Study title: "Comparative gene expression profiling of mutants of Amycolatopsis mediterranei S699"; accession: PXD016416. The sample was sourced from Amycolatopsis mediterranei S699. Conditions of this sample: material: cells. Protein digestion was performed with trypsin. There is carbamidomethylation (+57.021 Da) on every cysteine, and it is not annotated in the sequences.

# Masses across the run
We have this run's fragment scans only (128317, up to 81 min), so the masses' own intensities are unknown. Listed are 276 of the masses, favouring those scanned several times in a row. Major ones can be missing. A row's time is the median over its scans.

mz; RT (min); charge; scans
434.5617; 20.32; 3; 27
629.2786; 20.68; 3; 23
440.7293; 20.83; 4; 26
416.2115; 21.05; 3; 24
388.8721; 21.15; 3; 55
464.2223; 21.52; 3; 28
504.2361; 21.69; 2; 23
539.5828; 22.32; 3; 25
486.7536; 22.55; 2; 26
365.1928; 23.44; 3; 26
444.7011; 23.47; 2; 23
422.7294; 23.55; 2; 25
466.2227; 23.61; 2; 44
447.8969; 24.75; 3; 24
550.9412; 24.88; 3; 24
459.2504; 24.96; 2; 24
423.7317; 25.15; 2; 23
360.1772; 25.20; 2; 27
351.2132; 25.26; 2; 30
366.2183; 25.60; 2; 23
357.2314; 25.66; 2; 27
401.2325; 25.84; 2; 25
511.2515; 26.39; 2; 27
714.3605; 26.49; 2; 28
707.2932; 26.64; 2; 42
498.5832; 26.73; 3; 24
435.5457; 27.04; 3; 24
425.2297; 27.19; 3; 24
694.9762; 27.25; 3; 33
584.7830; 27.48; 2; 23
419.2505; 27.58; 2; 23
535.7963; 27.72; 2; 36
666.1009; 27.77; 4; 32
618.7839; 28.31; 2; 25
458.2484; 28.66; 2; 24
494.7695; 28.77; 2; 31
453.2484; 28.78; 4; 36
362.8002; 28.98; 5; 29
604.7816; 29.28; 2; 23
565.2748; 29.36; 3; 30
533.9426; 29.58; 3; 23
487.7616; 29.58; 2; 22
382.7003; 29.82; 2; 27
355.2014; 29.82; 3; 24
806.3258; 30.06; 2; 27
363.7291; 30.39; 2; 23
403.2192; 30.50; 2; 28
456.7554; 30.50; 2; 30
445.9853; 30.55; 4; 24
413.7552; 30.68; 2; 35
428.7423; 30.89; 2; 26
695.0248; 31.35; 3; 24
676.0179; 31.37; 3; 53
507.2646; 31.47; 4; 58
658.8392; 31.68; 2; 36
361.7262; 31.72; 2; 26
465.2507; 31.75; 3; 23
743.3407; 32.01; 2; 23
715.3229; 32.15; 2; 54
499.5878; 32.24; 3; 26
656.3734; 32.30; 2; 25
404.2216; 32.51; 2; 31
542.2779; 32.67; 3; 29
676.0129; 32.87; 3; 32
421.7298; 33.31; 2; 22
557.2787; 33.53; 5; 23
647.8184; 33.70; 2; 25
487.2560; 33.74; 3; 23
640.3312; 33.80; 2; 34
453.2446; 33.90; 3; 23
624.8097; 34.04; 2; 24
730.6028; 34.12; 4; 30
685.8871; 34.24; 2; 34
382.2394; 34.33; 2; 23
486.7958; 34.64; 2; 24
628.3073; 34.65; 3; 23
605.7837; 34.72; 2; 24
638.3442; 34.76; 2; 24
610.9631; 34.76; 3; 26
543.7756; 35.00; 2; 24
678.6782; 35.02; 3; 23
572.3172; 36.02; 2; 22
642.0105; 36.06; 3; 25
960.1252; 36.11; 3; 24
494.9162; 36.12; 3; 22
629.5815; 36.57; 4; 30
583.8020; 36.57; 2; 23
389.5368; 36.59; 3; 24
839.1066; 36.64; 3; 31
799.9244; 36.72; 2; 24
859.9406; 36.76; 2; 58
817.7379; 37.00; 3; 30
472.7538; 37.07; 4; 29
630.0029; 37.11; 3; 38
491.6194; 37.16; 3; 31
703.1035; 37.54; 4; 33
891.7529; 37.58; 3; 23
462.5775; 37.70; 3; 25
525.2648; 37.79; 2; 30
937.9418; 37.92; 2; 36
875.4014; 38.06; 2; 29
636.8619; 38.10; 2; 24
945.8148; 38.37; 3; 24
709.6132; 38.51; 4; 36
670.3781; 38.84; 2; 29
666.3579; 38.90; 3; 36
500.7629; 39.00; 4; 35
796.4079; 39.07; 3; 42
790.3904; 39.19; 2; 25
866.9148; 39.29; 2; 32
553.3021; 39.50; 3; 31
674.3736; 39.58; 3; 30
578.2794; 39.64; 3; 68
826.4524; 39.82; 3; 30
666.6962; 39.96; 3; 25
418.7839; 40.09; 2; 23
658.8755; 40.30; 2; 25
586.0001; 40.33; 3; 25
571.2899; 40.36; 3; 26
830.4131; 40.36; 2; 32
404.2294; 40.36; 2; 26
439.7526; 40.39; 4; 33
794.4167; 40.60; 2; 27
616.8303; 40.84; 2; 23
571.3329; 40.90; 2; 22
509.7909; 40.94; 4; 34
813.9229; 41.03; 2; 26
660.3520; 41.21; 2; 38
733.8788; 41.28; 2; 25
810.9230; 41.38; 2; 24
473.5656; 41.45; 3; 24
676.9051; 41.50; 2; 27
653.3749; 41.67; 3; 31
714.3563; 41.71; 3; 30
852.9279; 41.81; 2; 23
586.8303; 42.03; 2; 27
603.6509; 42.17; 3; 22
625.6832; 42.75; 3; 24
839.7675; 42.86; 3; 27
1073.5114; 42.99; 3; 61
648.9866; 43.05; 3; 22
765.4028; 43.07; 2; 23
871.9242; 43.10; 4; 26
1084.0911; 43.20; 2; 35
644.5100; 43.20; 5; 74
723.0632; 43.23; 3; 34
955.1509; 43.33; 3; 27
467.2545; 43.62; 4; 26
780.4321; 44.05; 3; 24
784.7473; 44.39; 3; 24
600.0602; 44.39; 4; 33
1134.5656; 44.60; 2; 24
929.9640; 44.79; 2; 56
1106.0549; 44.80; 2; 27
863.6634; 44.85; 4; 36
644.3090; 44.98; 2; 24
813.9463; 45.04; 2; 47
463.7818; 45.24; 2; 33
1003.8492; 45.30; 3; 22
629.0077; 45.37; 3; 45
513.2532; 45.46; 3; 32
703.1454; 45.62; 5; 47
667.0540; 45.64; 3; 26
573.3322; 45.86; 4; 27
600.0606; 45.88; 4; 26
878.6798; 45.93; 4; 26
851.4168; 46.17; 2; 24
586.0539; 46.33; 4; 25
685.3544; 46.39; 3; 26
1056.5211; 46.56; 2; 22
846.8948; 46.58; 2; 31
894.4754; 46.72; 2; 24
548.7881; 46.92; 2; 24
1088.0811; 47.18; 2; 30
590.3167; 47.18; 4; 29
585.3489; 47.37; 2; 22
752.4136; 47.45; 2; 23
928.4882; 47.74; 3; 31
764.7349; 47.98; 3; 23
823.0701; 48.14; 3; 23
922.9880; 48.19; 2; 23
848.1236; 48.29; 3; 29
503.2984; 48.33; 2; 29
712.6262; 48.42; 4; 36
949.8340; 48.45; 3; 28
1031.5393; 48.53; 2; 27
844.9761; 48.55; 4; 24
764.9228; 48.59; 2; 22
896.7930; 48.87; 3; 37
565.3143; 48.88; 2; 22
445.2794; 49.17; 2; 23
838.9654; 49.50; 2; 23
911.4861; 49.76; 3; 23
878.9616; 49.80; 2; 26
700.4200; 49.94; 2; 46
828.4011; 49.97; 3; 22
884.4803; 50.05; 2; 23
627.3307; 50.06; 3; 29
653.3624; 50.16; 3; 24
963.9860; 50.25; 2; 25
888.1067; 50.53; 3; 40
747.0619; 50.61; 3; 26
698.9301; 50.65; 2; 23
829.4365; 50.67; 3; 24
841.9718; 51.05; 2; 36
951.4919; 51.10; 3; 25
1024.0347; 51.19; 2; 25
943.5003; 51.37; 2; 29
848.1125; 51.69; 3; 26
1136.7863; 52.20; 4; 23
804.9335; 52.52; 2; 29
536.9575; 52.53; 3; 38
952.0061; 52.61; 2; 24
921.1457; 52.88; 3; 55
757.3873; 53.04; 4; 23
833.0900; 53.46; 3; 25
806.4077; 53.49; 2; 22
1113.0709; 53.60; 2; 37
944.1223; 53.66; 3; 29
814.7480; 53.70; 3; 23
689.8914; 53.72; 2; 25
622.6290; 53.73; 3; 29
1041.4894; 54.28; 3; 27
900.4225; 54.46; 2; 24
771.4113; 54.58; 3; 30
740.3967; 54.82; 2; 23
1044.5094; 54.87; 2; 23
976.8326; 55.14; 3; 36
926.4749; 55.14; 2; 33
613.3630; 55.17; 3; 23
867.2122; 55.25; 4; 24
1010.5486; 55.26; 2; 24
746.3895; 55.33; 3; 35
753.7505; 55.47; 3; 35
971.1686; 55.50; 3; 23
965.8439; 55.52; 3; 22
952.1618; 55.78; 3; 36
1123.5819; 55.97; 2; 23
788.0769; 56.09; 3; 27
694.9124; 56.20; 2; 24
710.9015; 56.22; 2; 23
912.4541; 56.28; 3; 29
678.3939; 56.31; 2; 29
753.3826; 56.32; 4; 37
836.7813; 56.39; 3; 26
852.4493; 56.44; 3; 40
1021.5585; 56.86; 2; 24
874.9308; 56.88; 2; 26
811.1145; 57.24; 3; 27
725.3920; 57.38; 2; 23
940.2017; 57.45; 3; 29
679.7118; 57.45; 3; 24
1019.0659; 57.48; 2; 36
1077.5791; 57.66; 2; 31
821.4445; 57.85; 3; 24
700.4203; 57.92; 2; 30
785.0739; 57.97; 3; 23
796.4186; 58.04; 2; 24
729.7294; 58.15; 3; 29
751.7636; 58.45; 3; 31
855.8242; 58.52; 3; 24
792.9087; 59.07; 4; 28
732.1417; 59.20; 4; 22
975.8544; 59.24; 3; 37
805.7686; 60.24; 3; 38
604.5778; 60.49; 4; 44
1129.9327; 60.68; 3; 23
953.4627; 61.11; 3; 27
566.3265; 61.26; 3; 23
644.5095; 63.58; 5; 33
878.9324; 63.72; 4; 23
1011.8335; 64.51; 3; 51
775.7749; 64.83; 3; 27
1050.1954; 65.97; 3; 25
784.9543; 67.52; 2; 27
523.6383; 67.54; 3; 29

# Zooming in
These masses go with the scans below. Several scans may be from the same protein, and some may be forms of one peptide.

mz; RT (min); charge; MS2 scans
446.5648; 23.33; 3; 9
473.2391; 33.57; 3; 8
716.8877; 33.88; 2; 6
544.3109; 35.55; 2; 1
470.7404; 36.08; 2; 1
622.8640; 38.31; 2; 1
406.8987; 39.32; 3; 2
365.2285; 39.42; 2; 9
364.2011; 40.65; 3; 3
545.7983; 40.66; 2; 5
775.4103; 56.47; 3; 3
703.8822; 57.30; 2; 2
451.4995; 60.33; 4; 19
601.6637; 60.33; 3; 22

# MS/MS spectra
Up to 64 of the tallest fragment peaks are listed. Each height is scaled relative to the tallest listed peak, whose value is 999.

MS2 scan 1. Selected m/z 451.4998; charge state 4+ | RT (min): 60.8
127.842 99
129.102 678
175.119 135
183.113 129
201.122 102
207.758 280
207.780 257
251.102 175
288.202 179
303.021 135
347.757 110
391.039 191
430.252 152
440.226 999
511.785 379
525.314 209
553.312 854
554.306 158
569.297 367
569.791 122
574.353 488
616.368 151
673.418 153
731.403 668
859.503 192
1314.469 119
ID: GRPELIDYKDTNLLR [firm, 99%]
Assigned peaks:
  175.119 y1+
  288.202 y2+
  430.252 y7++
  440.226 b4+
  511.785 y8++
  525.314 a5+
  553.312 b5+
  569.297 y9++
  616.368 y5+
  731.403 y6+
  859.503 y7+

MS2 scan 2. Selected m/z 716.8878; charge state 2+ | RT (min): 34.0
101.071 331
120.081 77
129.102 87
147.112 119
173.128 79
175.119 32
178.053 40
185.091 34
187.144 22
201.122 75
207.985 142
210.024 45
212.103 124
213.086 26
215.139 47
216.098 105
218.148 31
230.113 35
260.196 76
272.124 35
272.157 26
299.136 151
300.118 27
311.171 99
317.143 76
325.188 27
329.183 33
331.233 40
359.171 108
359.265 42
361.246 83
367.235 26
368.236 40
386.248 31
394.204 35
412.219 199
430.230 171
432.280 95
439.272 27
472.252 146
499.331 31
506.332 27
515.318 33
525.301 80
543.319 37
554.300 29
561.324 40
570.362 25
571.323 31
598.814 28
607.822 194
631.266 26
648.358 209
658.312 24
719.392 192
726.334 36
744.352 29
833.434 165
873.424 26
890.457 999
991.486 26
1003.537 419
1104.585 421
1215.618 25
ID: LSQTLGNASEATLK [firm, 99%]
Assigned peaks:
  101.071 immonium Q
  129.102 y1-H2O+
  147.112 y1+
  173.128 a2+
  187.144 int. TL-CO
  201.122 b2+
  212.103 int. QT-H2O
  215.139 int. TL
  216.098 int. SQ
  230.113 int. QT
  260.196 y2+
  299.136 int. SQT-H2O
  311.171 b3-H2O+
  317.143 int. SQT
  329.183 b3+
  361.246 y3+
  412.219 b4-H2O+
  430.230 b4+
  432.280 y4+
  515.318 a5+
  525.301 b5-H2O+
  543.319 b5+
  561.324 y5+
  607.822 y12-H2O++
  648.358 y6+
  719.392 y7+
  833.434 y8+
  873.424 y9-NH3+
  890.457 y9+
  1003.537 y10+
  1104.585 y11+
  1215.618 y12-NH3+

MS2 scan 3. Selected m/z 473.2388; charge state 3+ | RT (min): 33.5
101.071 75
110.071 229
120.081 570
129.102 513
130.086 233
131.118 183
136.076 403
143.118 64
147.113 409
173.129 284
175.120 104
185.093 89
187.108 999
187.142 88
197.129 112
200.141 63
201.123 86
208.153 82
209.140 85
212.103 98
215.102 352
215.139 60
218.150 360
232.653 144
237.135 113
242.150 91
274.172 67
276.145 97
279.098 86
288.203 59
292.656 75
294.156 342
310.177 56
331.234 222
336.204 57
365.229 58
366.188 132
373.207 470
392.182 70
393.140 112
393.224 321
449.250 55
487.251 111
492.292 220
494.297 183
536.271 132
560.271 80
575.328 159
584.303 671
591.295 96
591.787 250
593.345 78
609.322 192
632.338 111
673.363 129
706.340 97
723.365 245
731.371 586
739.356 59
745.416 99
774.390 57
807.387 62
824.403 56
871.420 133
ID: not identified
A peptide near this m/z would explain some peaks: GVHVVTTNDYLAK (3+, m/z 472.92): y1+ 147.113, y2+ 218.150, b3+ 294.156, y3+ 331.234, b4+ 393.224, b5+ 492.292, y4+ 494.297, b6+ 593.345, y5+ 609.322, y6+ 723.365

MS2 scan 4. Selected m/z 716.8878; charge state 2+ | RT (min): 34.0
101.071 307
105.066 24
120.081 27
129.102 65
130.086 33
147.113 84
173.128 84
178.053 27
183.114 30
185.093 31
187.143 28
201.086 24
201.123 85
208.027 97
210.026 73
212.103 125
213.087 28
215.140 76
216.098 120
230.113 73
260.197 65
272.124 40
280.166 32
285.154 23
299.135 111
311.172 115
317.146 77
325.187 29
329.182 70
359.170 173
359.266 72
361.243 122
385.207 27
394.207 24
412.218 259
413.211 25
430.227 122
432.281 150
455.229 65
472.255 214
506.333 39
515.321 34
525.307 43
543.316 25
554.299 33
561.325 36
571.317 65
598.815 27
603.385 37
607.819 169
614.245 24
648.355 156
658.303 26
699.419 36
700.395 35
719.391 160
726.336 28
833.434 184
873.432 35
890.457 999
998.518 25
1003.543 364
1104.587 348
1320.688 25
Same precursor as scan 2 and at about the same time. The peaks in common include scan 2's y4+, y5+, y6+, y7+, y8+, y9+, y10+ and y11+.
ID: LSQTLGNASEATLK [firm, 99%]
Assigned peaks:
  101.071 immonium Q
  129.102 y1-H2O+
  130.086 y1-NH3+
  147.113 y1+
  173.128 a2+
  183.114 b2-H2O+
  187.143 int. TL-CO
  201.086 int. EA
  201.123 b2+
  212.103 int. QT-H2O
  215.140 int. TL
  216.098 int. SQ
  230.113 int. QT
  260.197 y2+
  285.154 int. LGN
  299.135 int. SQT-H2O
  311.172 b3-H2O+
  317.146 int. SQT
  329.182 b3+
  361.243 y3+
  412.218 b4-H2O+
  430.227 b4+
  432.281 y4+
  515.321 a5+
  525.307 b5-H2O+
  543.316 b5+
  561.325 y5+
  607.819 y12-H2O++
  648.355 y6+
  719.391 y7+
  833.434 y8+
  873.432 y9-NH3+
  890.457 y9+
  1003.543 y10+
  1104.587 y11+

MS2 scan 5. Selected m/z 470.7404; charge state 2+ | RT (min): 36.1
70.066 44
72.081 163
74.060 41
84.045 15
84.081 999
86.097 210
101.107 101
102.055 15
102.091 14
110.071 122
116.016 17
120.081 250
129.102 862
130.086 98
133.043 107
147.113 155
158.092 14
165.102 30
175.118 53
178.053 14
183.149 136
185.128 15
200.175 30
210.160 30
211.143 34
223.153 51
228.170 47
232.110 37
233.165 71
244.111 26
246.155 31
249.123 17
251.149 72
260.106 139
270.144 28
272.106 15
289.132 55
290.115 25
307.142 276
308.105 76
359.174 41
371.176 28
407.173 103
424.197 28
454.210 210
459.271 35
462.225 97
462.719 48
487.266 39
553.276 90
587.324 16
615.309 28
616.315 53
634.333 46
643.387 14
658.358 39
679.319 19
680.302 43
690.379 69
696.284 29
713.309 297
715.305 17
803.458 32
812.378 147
ID: KVCVFCK [firm, 99%]
Assigned peaks:
  72.081 immonium V
  84.081 immonium K-NH3
  101.107 a1+
  120.081 immonium F
  129.102 y1-H2O+
  130.086 y1-NH3+
  133.043 immonium C(cam)
  147.113 y1+
  200.175 a2+
  210.160 b2-H2O+
  211.143 b2-NH3+
  228.170 b2+
  289.132 y2-H2O+
  290.115 y2-NH3+
  307.142 y2+
  359.174 int. VCV
  371.176 b3-NH3+
  407.173 int. CVF
  454.210 y3+
  459.271 a4+
  462.225 precursor-NH3++
  487.266 b4+
  553.276 y4+
  634.333 b5+
  696.284 y5-NH3+
  713.309 y5+
  812.378 y6+

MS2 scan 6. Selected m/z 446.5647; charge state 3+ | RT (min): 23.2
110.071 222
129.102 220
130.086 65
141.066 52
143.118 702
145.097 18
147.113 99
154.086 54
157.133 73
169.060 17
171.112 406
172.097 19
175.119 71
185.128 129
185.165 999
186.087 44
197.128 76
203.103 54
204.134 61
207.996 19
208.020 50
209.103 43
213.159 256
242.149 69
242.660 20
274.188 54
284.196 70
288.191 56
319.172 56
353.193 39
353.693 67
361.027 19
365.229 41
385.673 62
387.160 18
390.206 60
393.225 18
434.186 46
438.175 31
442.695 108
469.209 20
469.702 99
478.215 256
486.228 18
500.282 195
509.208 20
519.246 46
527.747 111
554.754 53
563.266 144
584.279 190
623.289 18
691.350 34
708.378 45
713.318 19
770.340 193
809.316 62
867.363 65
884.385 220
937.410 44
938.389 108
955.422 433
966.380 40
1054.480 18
ID: VIAVANGEHGNEK [firm, 99%]
Assigned peaks:
  110.071 immonium H
  129.102 y1-H2O+
  130.086 y1-NH3+
  143.118 int. AV-CO
  147.113 y1+
  157.133 int. IA-CO
  171.112 int. AV
  185.128 int. IA
  185.165 a2+
  186.087 int. AN
  213.159 b2+
  242.149 int. AVA
  284.196 b3+
  385.673 y7++
  434.186 y8-NH3++
  438.175 int. NGEH
  442.695 y8++
  469.209 y9-H2O++
  469.702 y9-NH3++
  478.215 y9++
  527.747 y10++
  554.754 y11-NH3++
  563.266 y11++
  584.279 y5+
  713.318 y6+
  770.340 y7+
  867.363 y8-NH3+
  884.385 y8+
  937.410 y9-H2O+
  938.389 y9-NH3+
  955.422 y9+
  1054.480 y10+

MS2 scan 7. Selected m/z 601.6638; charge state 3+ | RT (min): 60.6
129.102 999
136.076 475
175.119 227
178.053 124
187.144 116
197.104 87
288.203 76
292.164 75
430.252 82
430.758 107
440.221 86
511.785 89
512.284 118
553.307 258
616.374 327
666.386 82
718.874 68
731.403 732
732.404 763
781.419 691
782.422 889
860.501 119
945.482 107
The same neutral mass as scan 1, at another charge and at about the same time. The peaks in common include scan 1's b4+, b5+, y1+, y2+, y5+, y6+, y7++ and y8++.
ID: GRPELIDYKDTNLLR [firm, 99%]
Assigned peaks:
  136.076 immonium Y
  175.119 y1+
  197.104 b2-NH3+
  288.203 y2+
  292.164 int. YK
  430.252 y7++
  440.221 b4+
  511.785 y8++
  553.307 b5+
  616.374 y5+
  666.386 b6+
  731.403 y6+
  781.419 b7+

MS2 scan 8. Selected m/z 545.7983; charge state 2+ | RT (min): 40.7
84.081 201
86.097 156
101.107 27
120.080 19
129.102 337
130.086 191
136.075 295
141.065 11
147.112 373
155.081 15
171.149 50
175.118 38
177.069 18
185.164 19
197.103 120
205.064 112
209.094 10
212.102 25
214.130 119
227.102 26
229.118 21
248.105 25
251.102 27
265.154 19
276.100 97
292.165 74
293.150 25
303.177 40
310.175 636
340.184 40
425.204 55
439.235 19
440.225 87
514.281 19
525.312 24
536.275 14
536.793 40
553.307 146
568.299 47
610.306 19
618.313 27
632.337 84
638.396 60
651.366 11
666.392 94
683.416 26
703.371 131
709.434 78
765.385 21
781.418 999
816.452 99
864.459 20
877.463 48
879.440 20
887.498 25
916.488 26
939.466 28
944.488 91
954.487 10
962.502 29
Compared with scan 7, the neutral mass is about 712.39 Da lighter. Shared peaks include that scan's b4+, b5+, b6+ and b7+.
ID: GRPELIDYK [firm, 99%]
Assigned peaks:
  84.081 immonium K-NH3
  86.097 immonium L/I
  101.107 immonium K
  129.102 y1-H2O+
  130.086 y1-NH3+
  136.075 immonium Y
  147.112 y1+
  197.103 b2-NH3+
  212.102 b4-NH3++
  214.130 b2+
  227.102 int. PE
  229.118 int. ID
  292.165 y2-H2O+
  293.150 y2-NH3+
  310.175 y2+
  340.184 int. PEL
  425.204 y3+
  439.235 y7++
  440.225 b4+
  525.312 a5+
  536.275 b5-NH3+
  536.793 precursor-H2O++
  553.307 b5+
  568.299 int. PELID
  638.396 a6+
  651.366 y5+
  666.392 b6+
  781.418 b7+
  877.463 y7+
  916.488 a8+
  944.488 b8+

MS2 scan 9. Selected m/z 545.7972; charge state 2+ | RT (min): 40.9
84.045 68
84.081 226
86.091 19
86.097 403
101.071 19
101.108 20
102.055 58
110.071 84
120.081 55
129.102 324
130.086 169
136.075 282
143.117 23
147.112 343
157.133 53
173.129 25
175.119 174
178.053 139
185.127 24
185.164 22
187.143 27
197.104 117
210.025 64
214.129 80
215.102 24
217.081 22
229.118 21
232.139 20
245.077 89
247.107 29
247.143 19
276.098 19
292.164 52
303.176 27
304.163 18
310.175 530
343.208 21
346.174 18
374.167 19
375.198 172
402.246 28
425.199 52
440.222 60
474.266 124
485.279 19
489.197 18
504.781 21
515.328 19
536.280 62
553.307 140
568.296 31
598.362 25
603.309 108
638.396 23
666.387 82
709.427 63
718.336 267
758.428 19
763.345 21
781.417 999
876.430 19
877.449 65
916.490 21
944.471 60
The same precursor as scan 8 and at about the same time. Shared peaks include scan 8's b4+, b5+, b6+, b7+, b8+, y1+, y2+ and y3+.
ID: GRPELIDYK [firm, 99%]
Assigned peaks:
  84.045 immonium E-H2O
  84.081 immonium K-NH3
  86.097 immonium L/I
  101.108 immonium K
  102.055 immonium E
  129.102 y1-H2O+
  130.086 y1-NH3+
  136.075 immonium Y
  147.112 y1+
  197.104 b2-NH3+
  214.129 b2+
  229.118 int. ID
  292.164 y2-H2O+
  310.175 y2+
  425.199 y3+
  440.222 b4+
  536.280 b5-NH3+
  553.307 b5+
  568.296 int. PELID
  638.396 a6+
  666.387 b6+
  781.417 b7+
  916.490 a8+
  944.471 b8+

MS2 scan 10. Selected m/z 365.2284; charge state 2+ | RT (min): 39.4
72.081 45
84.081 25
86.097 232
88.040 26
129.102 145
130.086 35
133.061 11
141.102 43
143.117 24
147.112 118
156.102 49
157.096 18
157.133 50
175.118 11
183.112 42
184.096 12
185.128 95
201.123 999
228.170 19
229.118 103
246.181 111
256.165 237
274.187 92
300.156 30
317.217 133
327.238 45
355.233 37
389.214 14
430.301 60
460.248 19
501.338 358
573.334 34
ID: DIAIAVK [firm, 98%]
Assigned peaks:
  72.081 immonium V
  84.081 immonium K-NH3
  86.097 immonium L/I
  88.040 a1+
  129.102 y1-H2O+
  130.086 y1-NH3+
  147.112 y1+
  157.133 int. IA-CO
  185.128 int. IA
  201.123 a2+
  228.170 y2-H2O+
  229.118 b2+
  246.181 y2+
  256.165 int. AIA
  300.156 b3+
  317.217 y3+
  355.233 int. AIAV
  430.301 y4+
  501.338 y5+

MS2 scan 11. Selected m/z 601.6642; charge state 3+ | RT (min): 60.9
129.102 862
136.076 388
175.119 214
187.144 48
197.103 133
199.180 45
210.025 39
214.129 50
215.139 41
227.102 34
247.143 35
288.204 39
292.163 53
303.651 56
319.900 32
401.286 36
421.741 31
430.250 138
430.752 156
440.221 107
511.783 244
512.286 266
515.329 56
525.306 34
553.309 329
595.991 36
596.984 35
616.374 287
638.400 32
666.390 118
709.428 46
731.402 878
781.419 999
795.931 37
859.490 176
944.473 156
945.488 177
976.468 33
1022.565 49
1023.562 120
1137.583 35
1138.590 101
Same neutral mass as scan 1, in a different charge state and at about the same time. Recurring here: scan 1's b5+, y1+, y2+, y5+, y6+, y7+, y7++ and y8++.
ID: GRPELIDYKDTNLLR [firm, 99%]
Assigned peaks:
  136.076 immonium Y
  175.119 y1+
  197.103 b2-NH3+
  214.129 b2+
  227.102 int. PE
  288.204 y2+
  292.163 int. YK
  401.286 y3+
  421.741 y7-NH3++
  430.250 y7++
  440.221 b4+
  511.783 y8++
  512.286 y8++ 13C
  515.329 y4+
  553.309 b5+
  595.991 precursor-NH3+++
  616.374 y5+
  638.400 a6+
  666.390 b6+
  731.402 y6+
  781.419 b7+
  859.490 y7+
  944.473 b8+
  1022.565 y8+
  1137.583 y9+

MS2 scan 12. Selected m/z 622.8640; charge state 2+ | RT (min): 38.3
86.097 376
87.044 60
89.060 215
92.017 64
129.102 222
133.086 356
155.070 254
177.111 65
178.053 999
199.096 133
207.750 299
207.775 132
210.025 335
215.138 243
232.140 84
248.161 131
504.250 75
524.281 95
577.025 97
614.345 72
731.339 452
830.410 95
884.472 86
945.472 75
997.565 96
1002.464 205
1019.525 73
ID: no reliable match

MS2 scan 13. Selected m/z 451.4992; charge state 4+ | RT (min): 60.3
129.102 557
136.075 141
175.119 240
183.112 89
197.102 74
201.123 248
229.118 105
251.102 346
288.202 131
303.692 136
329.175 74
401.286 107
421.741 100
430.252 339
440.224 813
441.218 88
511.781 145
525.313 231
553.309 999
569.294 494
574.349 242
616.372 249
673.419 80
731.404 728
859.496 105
Same neutral mass as scan 7, in a different charge state and at about the same time. Recurring here: that scan's b4+, b5+, y1+, y2+, y5+, y6+, y7++ and y8++.
ID: GRPELIDYKDTNLLR [firm, 99%]
Assigned peaks:
  136.075 immonium Y
  175.119 y1+
  197.102 b2-NH3+
  201.123 int. ID-CO
  229.118 int. ID
  288.202 y2+
  401.286 y3+
  421.741 y7-NH3++
  430.252 y7++
  440.224 b4+
  511.781 y8++
  525.313 a5+
  553.309 b5+
  569.294 y9++
  616.372 y5+
  731.404 y6+
  859.496 y7+

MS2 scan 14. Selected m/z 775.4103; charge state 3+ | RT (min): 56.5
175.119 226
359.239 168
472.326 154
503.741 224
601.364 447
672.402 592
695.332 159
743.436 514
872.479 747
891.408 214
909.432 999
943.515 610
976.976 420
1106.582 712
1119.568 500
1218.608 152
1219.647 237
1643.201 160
ID: ETLHDVVDPLVYAEAAELIAR [firm, 99%]
Assigned peaks:
  175.119 y1+
  359.239 y3+
  472.326 y4+
  503.741 b9++
  601.364 y5+
  672.402 y6+
  695.332 b6+
  743.436 y7+
  872.479 y8+
  891.408 b8-H2O+
  909.432 b8+
  943.515 y9+
  1106.582 y10+
  1119.568 b10+

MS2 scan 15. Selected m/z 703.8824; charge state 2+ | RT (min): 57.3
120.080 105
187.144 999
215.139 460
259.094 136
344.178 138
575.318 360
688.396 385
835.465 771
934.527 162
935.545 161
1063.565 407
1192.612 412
ID: TLEEVFLELTGR [firm, 99%]
Assigned peaks:
  120.080 immonium F
  187.144 a2+
  215.139 b2+
  344.178 b3+
  575.318 y5+
  688.396 y6+
  835.465 y7+
  934.527 y8+
  1063.565 y9+
  1192.612 y10+

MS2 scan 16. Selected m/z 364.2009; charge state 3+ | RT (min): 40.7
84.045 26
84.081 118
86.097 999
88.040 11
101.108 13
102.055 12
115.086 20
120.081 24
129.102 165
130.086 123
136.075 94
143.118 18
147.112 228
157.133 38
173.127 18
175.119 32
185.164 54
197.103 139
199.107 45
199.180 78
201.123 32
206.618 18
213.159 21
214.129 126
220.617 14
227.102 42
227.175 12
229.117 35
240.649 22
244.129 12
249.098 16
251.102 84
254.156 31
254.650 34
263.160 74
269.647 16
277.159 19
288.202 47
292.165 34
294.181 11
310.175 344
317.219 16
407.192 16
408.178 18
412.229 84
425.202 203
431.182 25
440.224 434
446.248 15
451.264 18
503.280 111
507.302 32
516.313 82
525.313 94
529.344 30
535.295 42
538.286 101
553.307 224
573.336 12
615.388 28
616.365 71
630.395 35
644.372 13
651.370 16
The same neutral mass as scan 9, at another charge and at about the same time. Shared peaks include that scan's b2+, b4+, b5+, y1+, y2+ and y3+.
ID: GRPELIDYK [firm, 99%]
Assigned peaks:
  84.045 immonium E-H2O
  84.081 immonium K-NH3
  86.097 immonium L/I
  88.040 immonium D
  101.108 immonium K
  102.055 immonium E
  129.102 y1-H2O+
  130.086 y1-NH3+
  136.075 immonium Y
  147.112 y1+
  197.103 b2-NH3+
  199.107 int. PE-CO
  199.180 int. LI-CO
  201.123 int. ID-CO
  214.129 b2+
  220.617 b4++
  227.102 int. PE
  227.175 int. LI
  229.117 int. ID
  269.647 y4++
  277.159 b5++
  292.165 y2-H2O+
  310.175 y2+
  407.192 y3-H2O+
  408.178 y3-NH3+
  412.229 a4+
  425.202 y3+
  440.224 b4+
  525.313 a5+
  535.295 b5-H2O+
  538.286 y4+
  553.307 b5+
  651.370 y5+

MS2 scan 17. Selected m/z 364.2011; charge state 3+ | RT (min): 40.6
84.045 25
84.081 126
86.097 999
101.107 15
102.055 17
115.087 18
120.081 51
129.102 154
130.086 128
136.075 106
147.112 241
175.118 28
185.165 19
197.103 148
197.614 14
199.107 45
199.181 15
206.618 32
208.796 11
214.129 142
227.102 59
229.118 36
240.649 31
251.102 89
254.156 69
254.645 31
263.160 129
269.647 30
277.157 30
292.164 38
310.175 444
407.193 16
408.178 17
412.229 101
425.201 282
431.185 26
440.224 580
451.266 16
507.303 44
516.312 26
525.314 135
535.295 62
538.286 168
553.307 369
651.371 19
The same neutral mass as scan 8, at another charge and at about the same time. The peaks in common include that scan's b2+, b4+, b5+, y1+, y2+, y3+ and y5+.
ID: GRPELIDYK [firm, 99%]
Assigned peaks:
  84.045 immonium E-H2O
  84.081 immonium K-NH3
  86.097 immonium L/I
  101.107 immonium K
  102.055 immonium E
  129.102 y1-H2O+
  130.086 y1-NH3+
  136.075 immonium Y
  147.112 y1+
  197.103 b2-NH3+
  199.107 int. PE-CO
  214.129 b2+
  227.102 int. PE
  229.118 int. ID
  269.647 y4++
  277.157 b5++
  292.164 y2-H2O+
  310.175 y2+
  407.193 y3-H2O+
  408.178 y3-NH3+
  412.229 a4+
  425.201 y3+
  440.224 b4+
  525.314 a5+
  535.295 b5-H2O+
  538.286 y4+
  553.307 b5+
  651.371 y5+

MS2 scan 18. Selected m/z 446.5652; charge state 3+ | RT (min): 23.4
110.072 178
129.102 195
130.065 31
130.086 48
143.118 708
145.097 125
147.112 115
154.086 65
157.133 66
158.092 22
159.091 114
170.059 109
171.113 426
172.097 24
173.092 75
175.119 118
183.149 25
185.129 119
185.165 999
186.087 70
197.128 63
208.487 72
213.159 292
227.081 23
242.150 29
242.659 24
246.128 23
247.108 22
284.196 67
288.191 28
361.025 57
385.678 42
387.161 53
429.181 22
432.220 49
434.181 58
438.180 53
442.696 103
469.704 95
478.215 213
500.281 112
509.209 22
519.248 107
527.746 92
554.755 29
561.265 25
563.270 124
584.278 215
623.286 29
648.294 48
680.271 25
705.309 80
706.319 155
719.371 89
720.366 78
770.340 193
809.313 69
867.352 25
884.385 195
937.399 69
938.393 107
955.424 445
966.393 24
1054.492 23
The same precursor as scan 6 and at about the same time. Shared peaks include scan 6's y7++, y8+, y8++, y9+, y9++, y10+, y10++ and y11++.
ID: VIAVANGEHGNEK [firm, 99%]
Assigned peaks:
  110.072 immonium H
  129.102 y1-H2O+
  130.086 y1-NH3+
  143.118 int. AV-CO
  147.112 y1+
  157.133 int. IA-CO
  158.092 int. AN-CO
  171.113 int. AV
  185.129 int. IA
  185.165 a2+
  186.087 int. AN
  213.159 b2+
  242.150 int. AVA
  284.196 b3+
  385.678 y7++
  434.181 y8-NH3++
  442.696 y8++
  469.704 y9-NH3++
  478.215 y9++
  527.746 y10++
  554.755 y11-NH3++
  563.270 y11++
  584.278 y5+
  770.340 y7+
  867.352 y8-NH3+
  884.385 y8+
  938.393 y9-NH3+
  955.424 y9+
  1054.492 y10+

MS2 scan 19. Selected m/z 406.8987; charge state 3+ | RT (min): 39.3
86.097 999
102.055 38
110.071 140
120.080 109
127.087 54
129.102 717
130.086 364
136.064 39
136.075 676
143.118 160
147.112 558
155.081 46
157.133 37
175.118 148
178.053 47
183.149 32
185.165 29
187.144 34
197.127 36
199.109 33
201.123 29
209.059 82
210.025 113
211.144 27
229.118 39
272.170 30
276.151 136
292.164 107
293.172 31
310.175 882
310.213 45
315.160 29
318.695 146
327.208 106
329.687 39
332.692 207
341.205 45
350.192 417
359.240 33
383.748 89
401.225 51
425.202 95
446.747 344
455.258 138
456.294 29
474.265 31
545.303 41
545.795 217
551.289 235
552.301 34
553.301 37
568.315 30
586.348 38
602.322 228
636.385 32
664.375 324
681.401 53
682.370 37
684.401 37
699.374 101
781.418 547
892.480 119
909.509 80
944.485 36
Compared with scan 8, the neutral mass is about 128.09 Da heavier. Recurring here: scan 8's y1+, y2+ and y3+. Moved by the same mass: that scan's b4+ to 568.315 (b5+ here), b5+ to 681.401 (b6+ here), b7+ to 909.509 (b8+ here).
ID: KGRPELIDYK [firm, 99%]
Assigned peaks:
  86.097 immonium L/I
  102.055 immonium E
  129.102 y1-H2O+
  130.086 y1-NH3+
  136.075 immonium Y
  147.112 y1+
  201.123 int. ID-CO
  229.118 int. ID
  276.151 b5-NH3++
  292.164 y2-H2O+
  310.175 y2+
  332.692 b6-NH3++
  341.205 b6++
  401.225 precursor-NH3+++
  425.202 y3+
  446.747 b8-NH3++
  455.258 b8++
  545.795 y9++
  551.289 b5-NH3+
  568.315 b5+
  664.375 b6-NH3+
  681.401 b6+
  892.480 b8-NH3+
  909.509 b8+

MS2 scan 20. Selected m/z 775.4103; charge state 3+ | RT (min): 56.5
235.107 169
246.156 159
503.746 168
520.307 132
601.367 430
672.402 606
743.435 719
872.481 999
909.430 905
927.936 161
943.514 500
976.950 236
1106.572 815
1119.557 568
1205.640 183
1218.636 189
The same precursor as scan 14 and at about the same time. Shared peaks include scan 14's b9++, b10+, y5+, y6+, y7+, y8+, y9+ and y10+.
ID: ETLHDVVDPLVYAEAAELIAR [firm, 99%]
Assigned peaks:
  235.107 int. YA
  246.156 y2+
  503.746 b9++
  601.367 y5+
  672.402 y6+
  743.435 y7+
  872.481 y8+
  909.430 b8+
  943.514 y9+
  1106.572 y10+
  1119.557 b10+
  1205.640 y11+
  1218.636 b11+

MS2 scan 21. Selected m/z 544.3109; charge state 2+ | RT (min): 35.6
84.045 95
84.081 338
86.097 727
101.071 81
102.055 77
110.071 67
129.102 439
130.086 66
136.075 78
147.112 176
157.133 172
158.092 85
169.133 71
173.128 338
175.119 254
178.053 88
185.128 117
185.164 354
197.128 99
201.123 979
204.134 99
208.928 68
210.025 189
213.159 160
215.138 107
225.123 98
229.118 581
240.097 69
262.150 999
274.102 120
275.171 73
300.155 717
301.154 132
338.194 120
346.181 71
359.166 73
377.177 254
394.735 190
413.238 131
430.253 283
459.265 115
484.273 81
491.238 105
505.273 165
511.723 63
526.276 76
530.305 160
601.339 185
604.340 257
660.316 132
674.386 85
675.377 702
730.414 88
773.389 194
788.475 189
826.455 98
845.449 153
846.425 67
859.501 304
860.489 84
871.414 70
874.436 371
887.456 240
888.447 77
Relative to scan 10, the neutral mass is about 358.16 Da heavier. The peaks in common include scan 10's b2+ and b3+. Shifted by that mass: that scan's y1+ to 505.273 (y4+ here), y2+ to 604.340 (y5+ here), y3+ to 675.377 (y6+ here), y5+ to 859.501 (y8+ here).
ID: DIAIAVKN(+0.98)SR [firm, 99%]
Assigned peaks:
  84.081 immonium K-NH3
  86.097 immonium L/I
  157.133 int. IA-CO
  158.092 y1-NH3+
  175.119 y1+
  185.128 int. IA
  201.123 a2+
  229.118 b2+
  262.150 y2+
  300.155 b3+
  338.194 y6++
  359.166 y3-H2O+
  377.177 y3+
  394.735 y7++
  413.238 b4+
  430.253 y8++
  484.273 b5+
  505.273 y4+
  604.340 y5+
  675.377 y6+
  859.501 y8+

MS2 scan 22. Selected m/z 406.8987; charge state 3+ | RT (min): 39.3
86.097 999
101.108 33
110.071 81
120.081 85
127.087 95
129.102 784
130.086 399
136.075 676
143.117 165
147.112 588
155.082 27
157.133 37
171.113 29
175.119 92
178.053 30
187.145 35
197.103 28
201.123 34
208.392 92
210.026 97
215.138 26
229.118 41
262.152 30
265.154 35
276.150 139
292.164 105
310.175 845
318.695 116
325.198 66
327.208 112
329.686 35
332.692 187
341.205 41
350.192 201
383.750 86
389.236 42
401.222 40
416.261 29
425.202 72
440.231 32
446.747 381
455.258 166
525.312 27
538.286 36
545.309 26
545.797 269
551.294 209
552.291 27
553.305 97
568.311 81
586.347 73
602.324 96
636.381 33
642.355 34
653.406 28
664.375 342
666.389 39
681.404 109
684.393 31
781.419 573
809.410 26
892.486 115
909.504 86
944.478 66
Same precursor as scan 19 and at about the same time. The peaks in common include scan 19's b6+, b6++, b8++, y1+, y2+, y3+ and y9++.
ID: KGRPELIDYK [firm, 99%]
Assigned peaks:
  86.097 immonium L/I
  101.108 a1+
  129.102 y1-H2O+
  130.086 y1-NH3+
  136.075 immonium Y
  147.112 y1+
  201.123 int. ID-CO
  229.118 int. ID
  276.150 b5-NH3++
  292.164 y2-H2O+
  310.175 y2+
  325.198 b3-NH3+
  332.692 b6-NH3++
  341.205 b6++
  389.236 b7-NH3++
  401.222 precursor-NH3+++
  425.202 y3+
  446.747 b8-NH3++
  455.258 b8++
  538.286 y4+
  545.797 y9++
  551.294 b5-NH3+
  653.406 a6+
  664.375 b6-NH3+
  681.404 b6+
  892.486 b8-NH3+

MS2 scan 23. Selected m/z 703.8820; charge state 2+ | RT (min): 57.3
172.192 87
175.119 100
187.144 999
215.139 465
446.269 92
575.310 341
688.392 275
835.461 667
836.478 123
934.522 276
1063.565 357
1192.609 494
Same precursor as scan 15 and at about the same time. Shared peaks include scan 15's b2+, y5+, y6+, y7+, y8+, y9+ and y10+.
ID: TLEEVFLELTGR [firm, 99%]
Assigned peaks:
  175.119 y1+
  187.144 a2+
  215.139 b2+
  446.269 y4+
  575.310 y5+
  688.392 y6+
  835.461 y7+
  934.522 y8+
  1063.565 y9+
  1192.609 y10+

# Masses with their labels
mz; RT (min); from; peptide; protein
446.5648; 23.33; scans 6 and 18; VIAVANGEHGNEK; WXG100 family type VII secretion target (A0A9R0NY28)
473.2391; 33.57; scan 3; unlabelled; -
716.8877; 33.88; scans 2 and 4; LSQTLGNASEATLK; WXG100 family type VII secretion target (A0A9R0NY28)
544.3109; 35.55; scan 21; DIAIAVKN(+0.98)SR; rpsR
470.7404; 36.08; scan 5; KVCVFCK; rpsR
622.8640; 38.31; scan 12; unlabelled; -
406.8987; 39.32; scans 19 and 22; KGRPELIDYK; rpsR
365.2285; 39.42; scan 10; DIAIAVK; rpsR
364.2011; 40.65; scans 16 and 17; GRPELIDYK; rpsR
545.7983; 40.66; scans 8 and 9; GRPELIDYK; rpsR
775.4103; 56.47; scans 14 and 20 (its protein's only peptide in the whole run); ETLHDVVDPLVYAEAAELIAR; HAD-superfamily protein subfamily protein IB hydrolase (A0A9R0UE35) (rests on one peptide)
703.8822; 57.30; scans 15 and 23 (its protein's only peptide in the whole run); TLEEVFLELTGR; Multidrug ABC transporter ATPase (A0A9R0NVH0) (rests on one peptide)
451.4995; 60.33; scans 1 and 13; GRPELIDYKDTNLLR; rpsR
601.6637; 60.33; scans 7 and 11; GRPELIDYKDTNLLR; rpsR

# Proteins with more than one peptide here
- Scans 1, 5, 7, 8, 9, 10, 11, 13, 16, 17, 19, 21 and 22: 6 peptides of Small ribosomal subunit protein bS18 (rpsR, A0A9R0P8A0). These scans cover residues 12-18, 22-37 and 61-70 of its 82 residues.
- Scans 2, 4, 6 and 18: 2 peptides of WXG100 family type VII secretion target (RAM_21300, A0A9R0NY28). These scans cover residues 240-253 and 288-300 of its 1106 residues.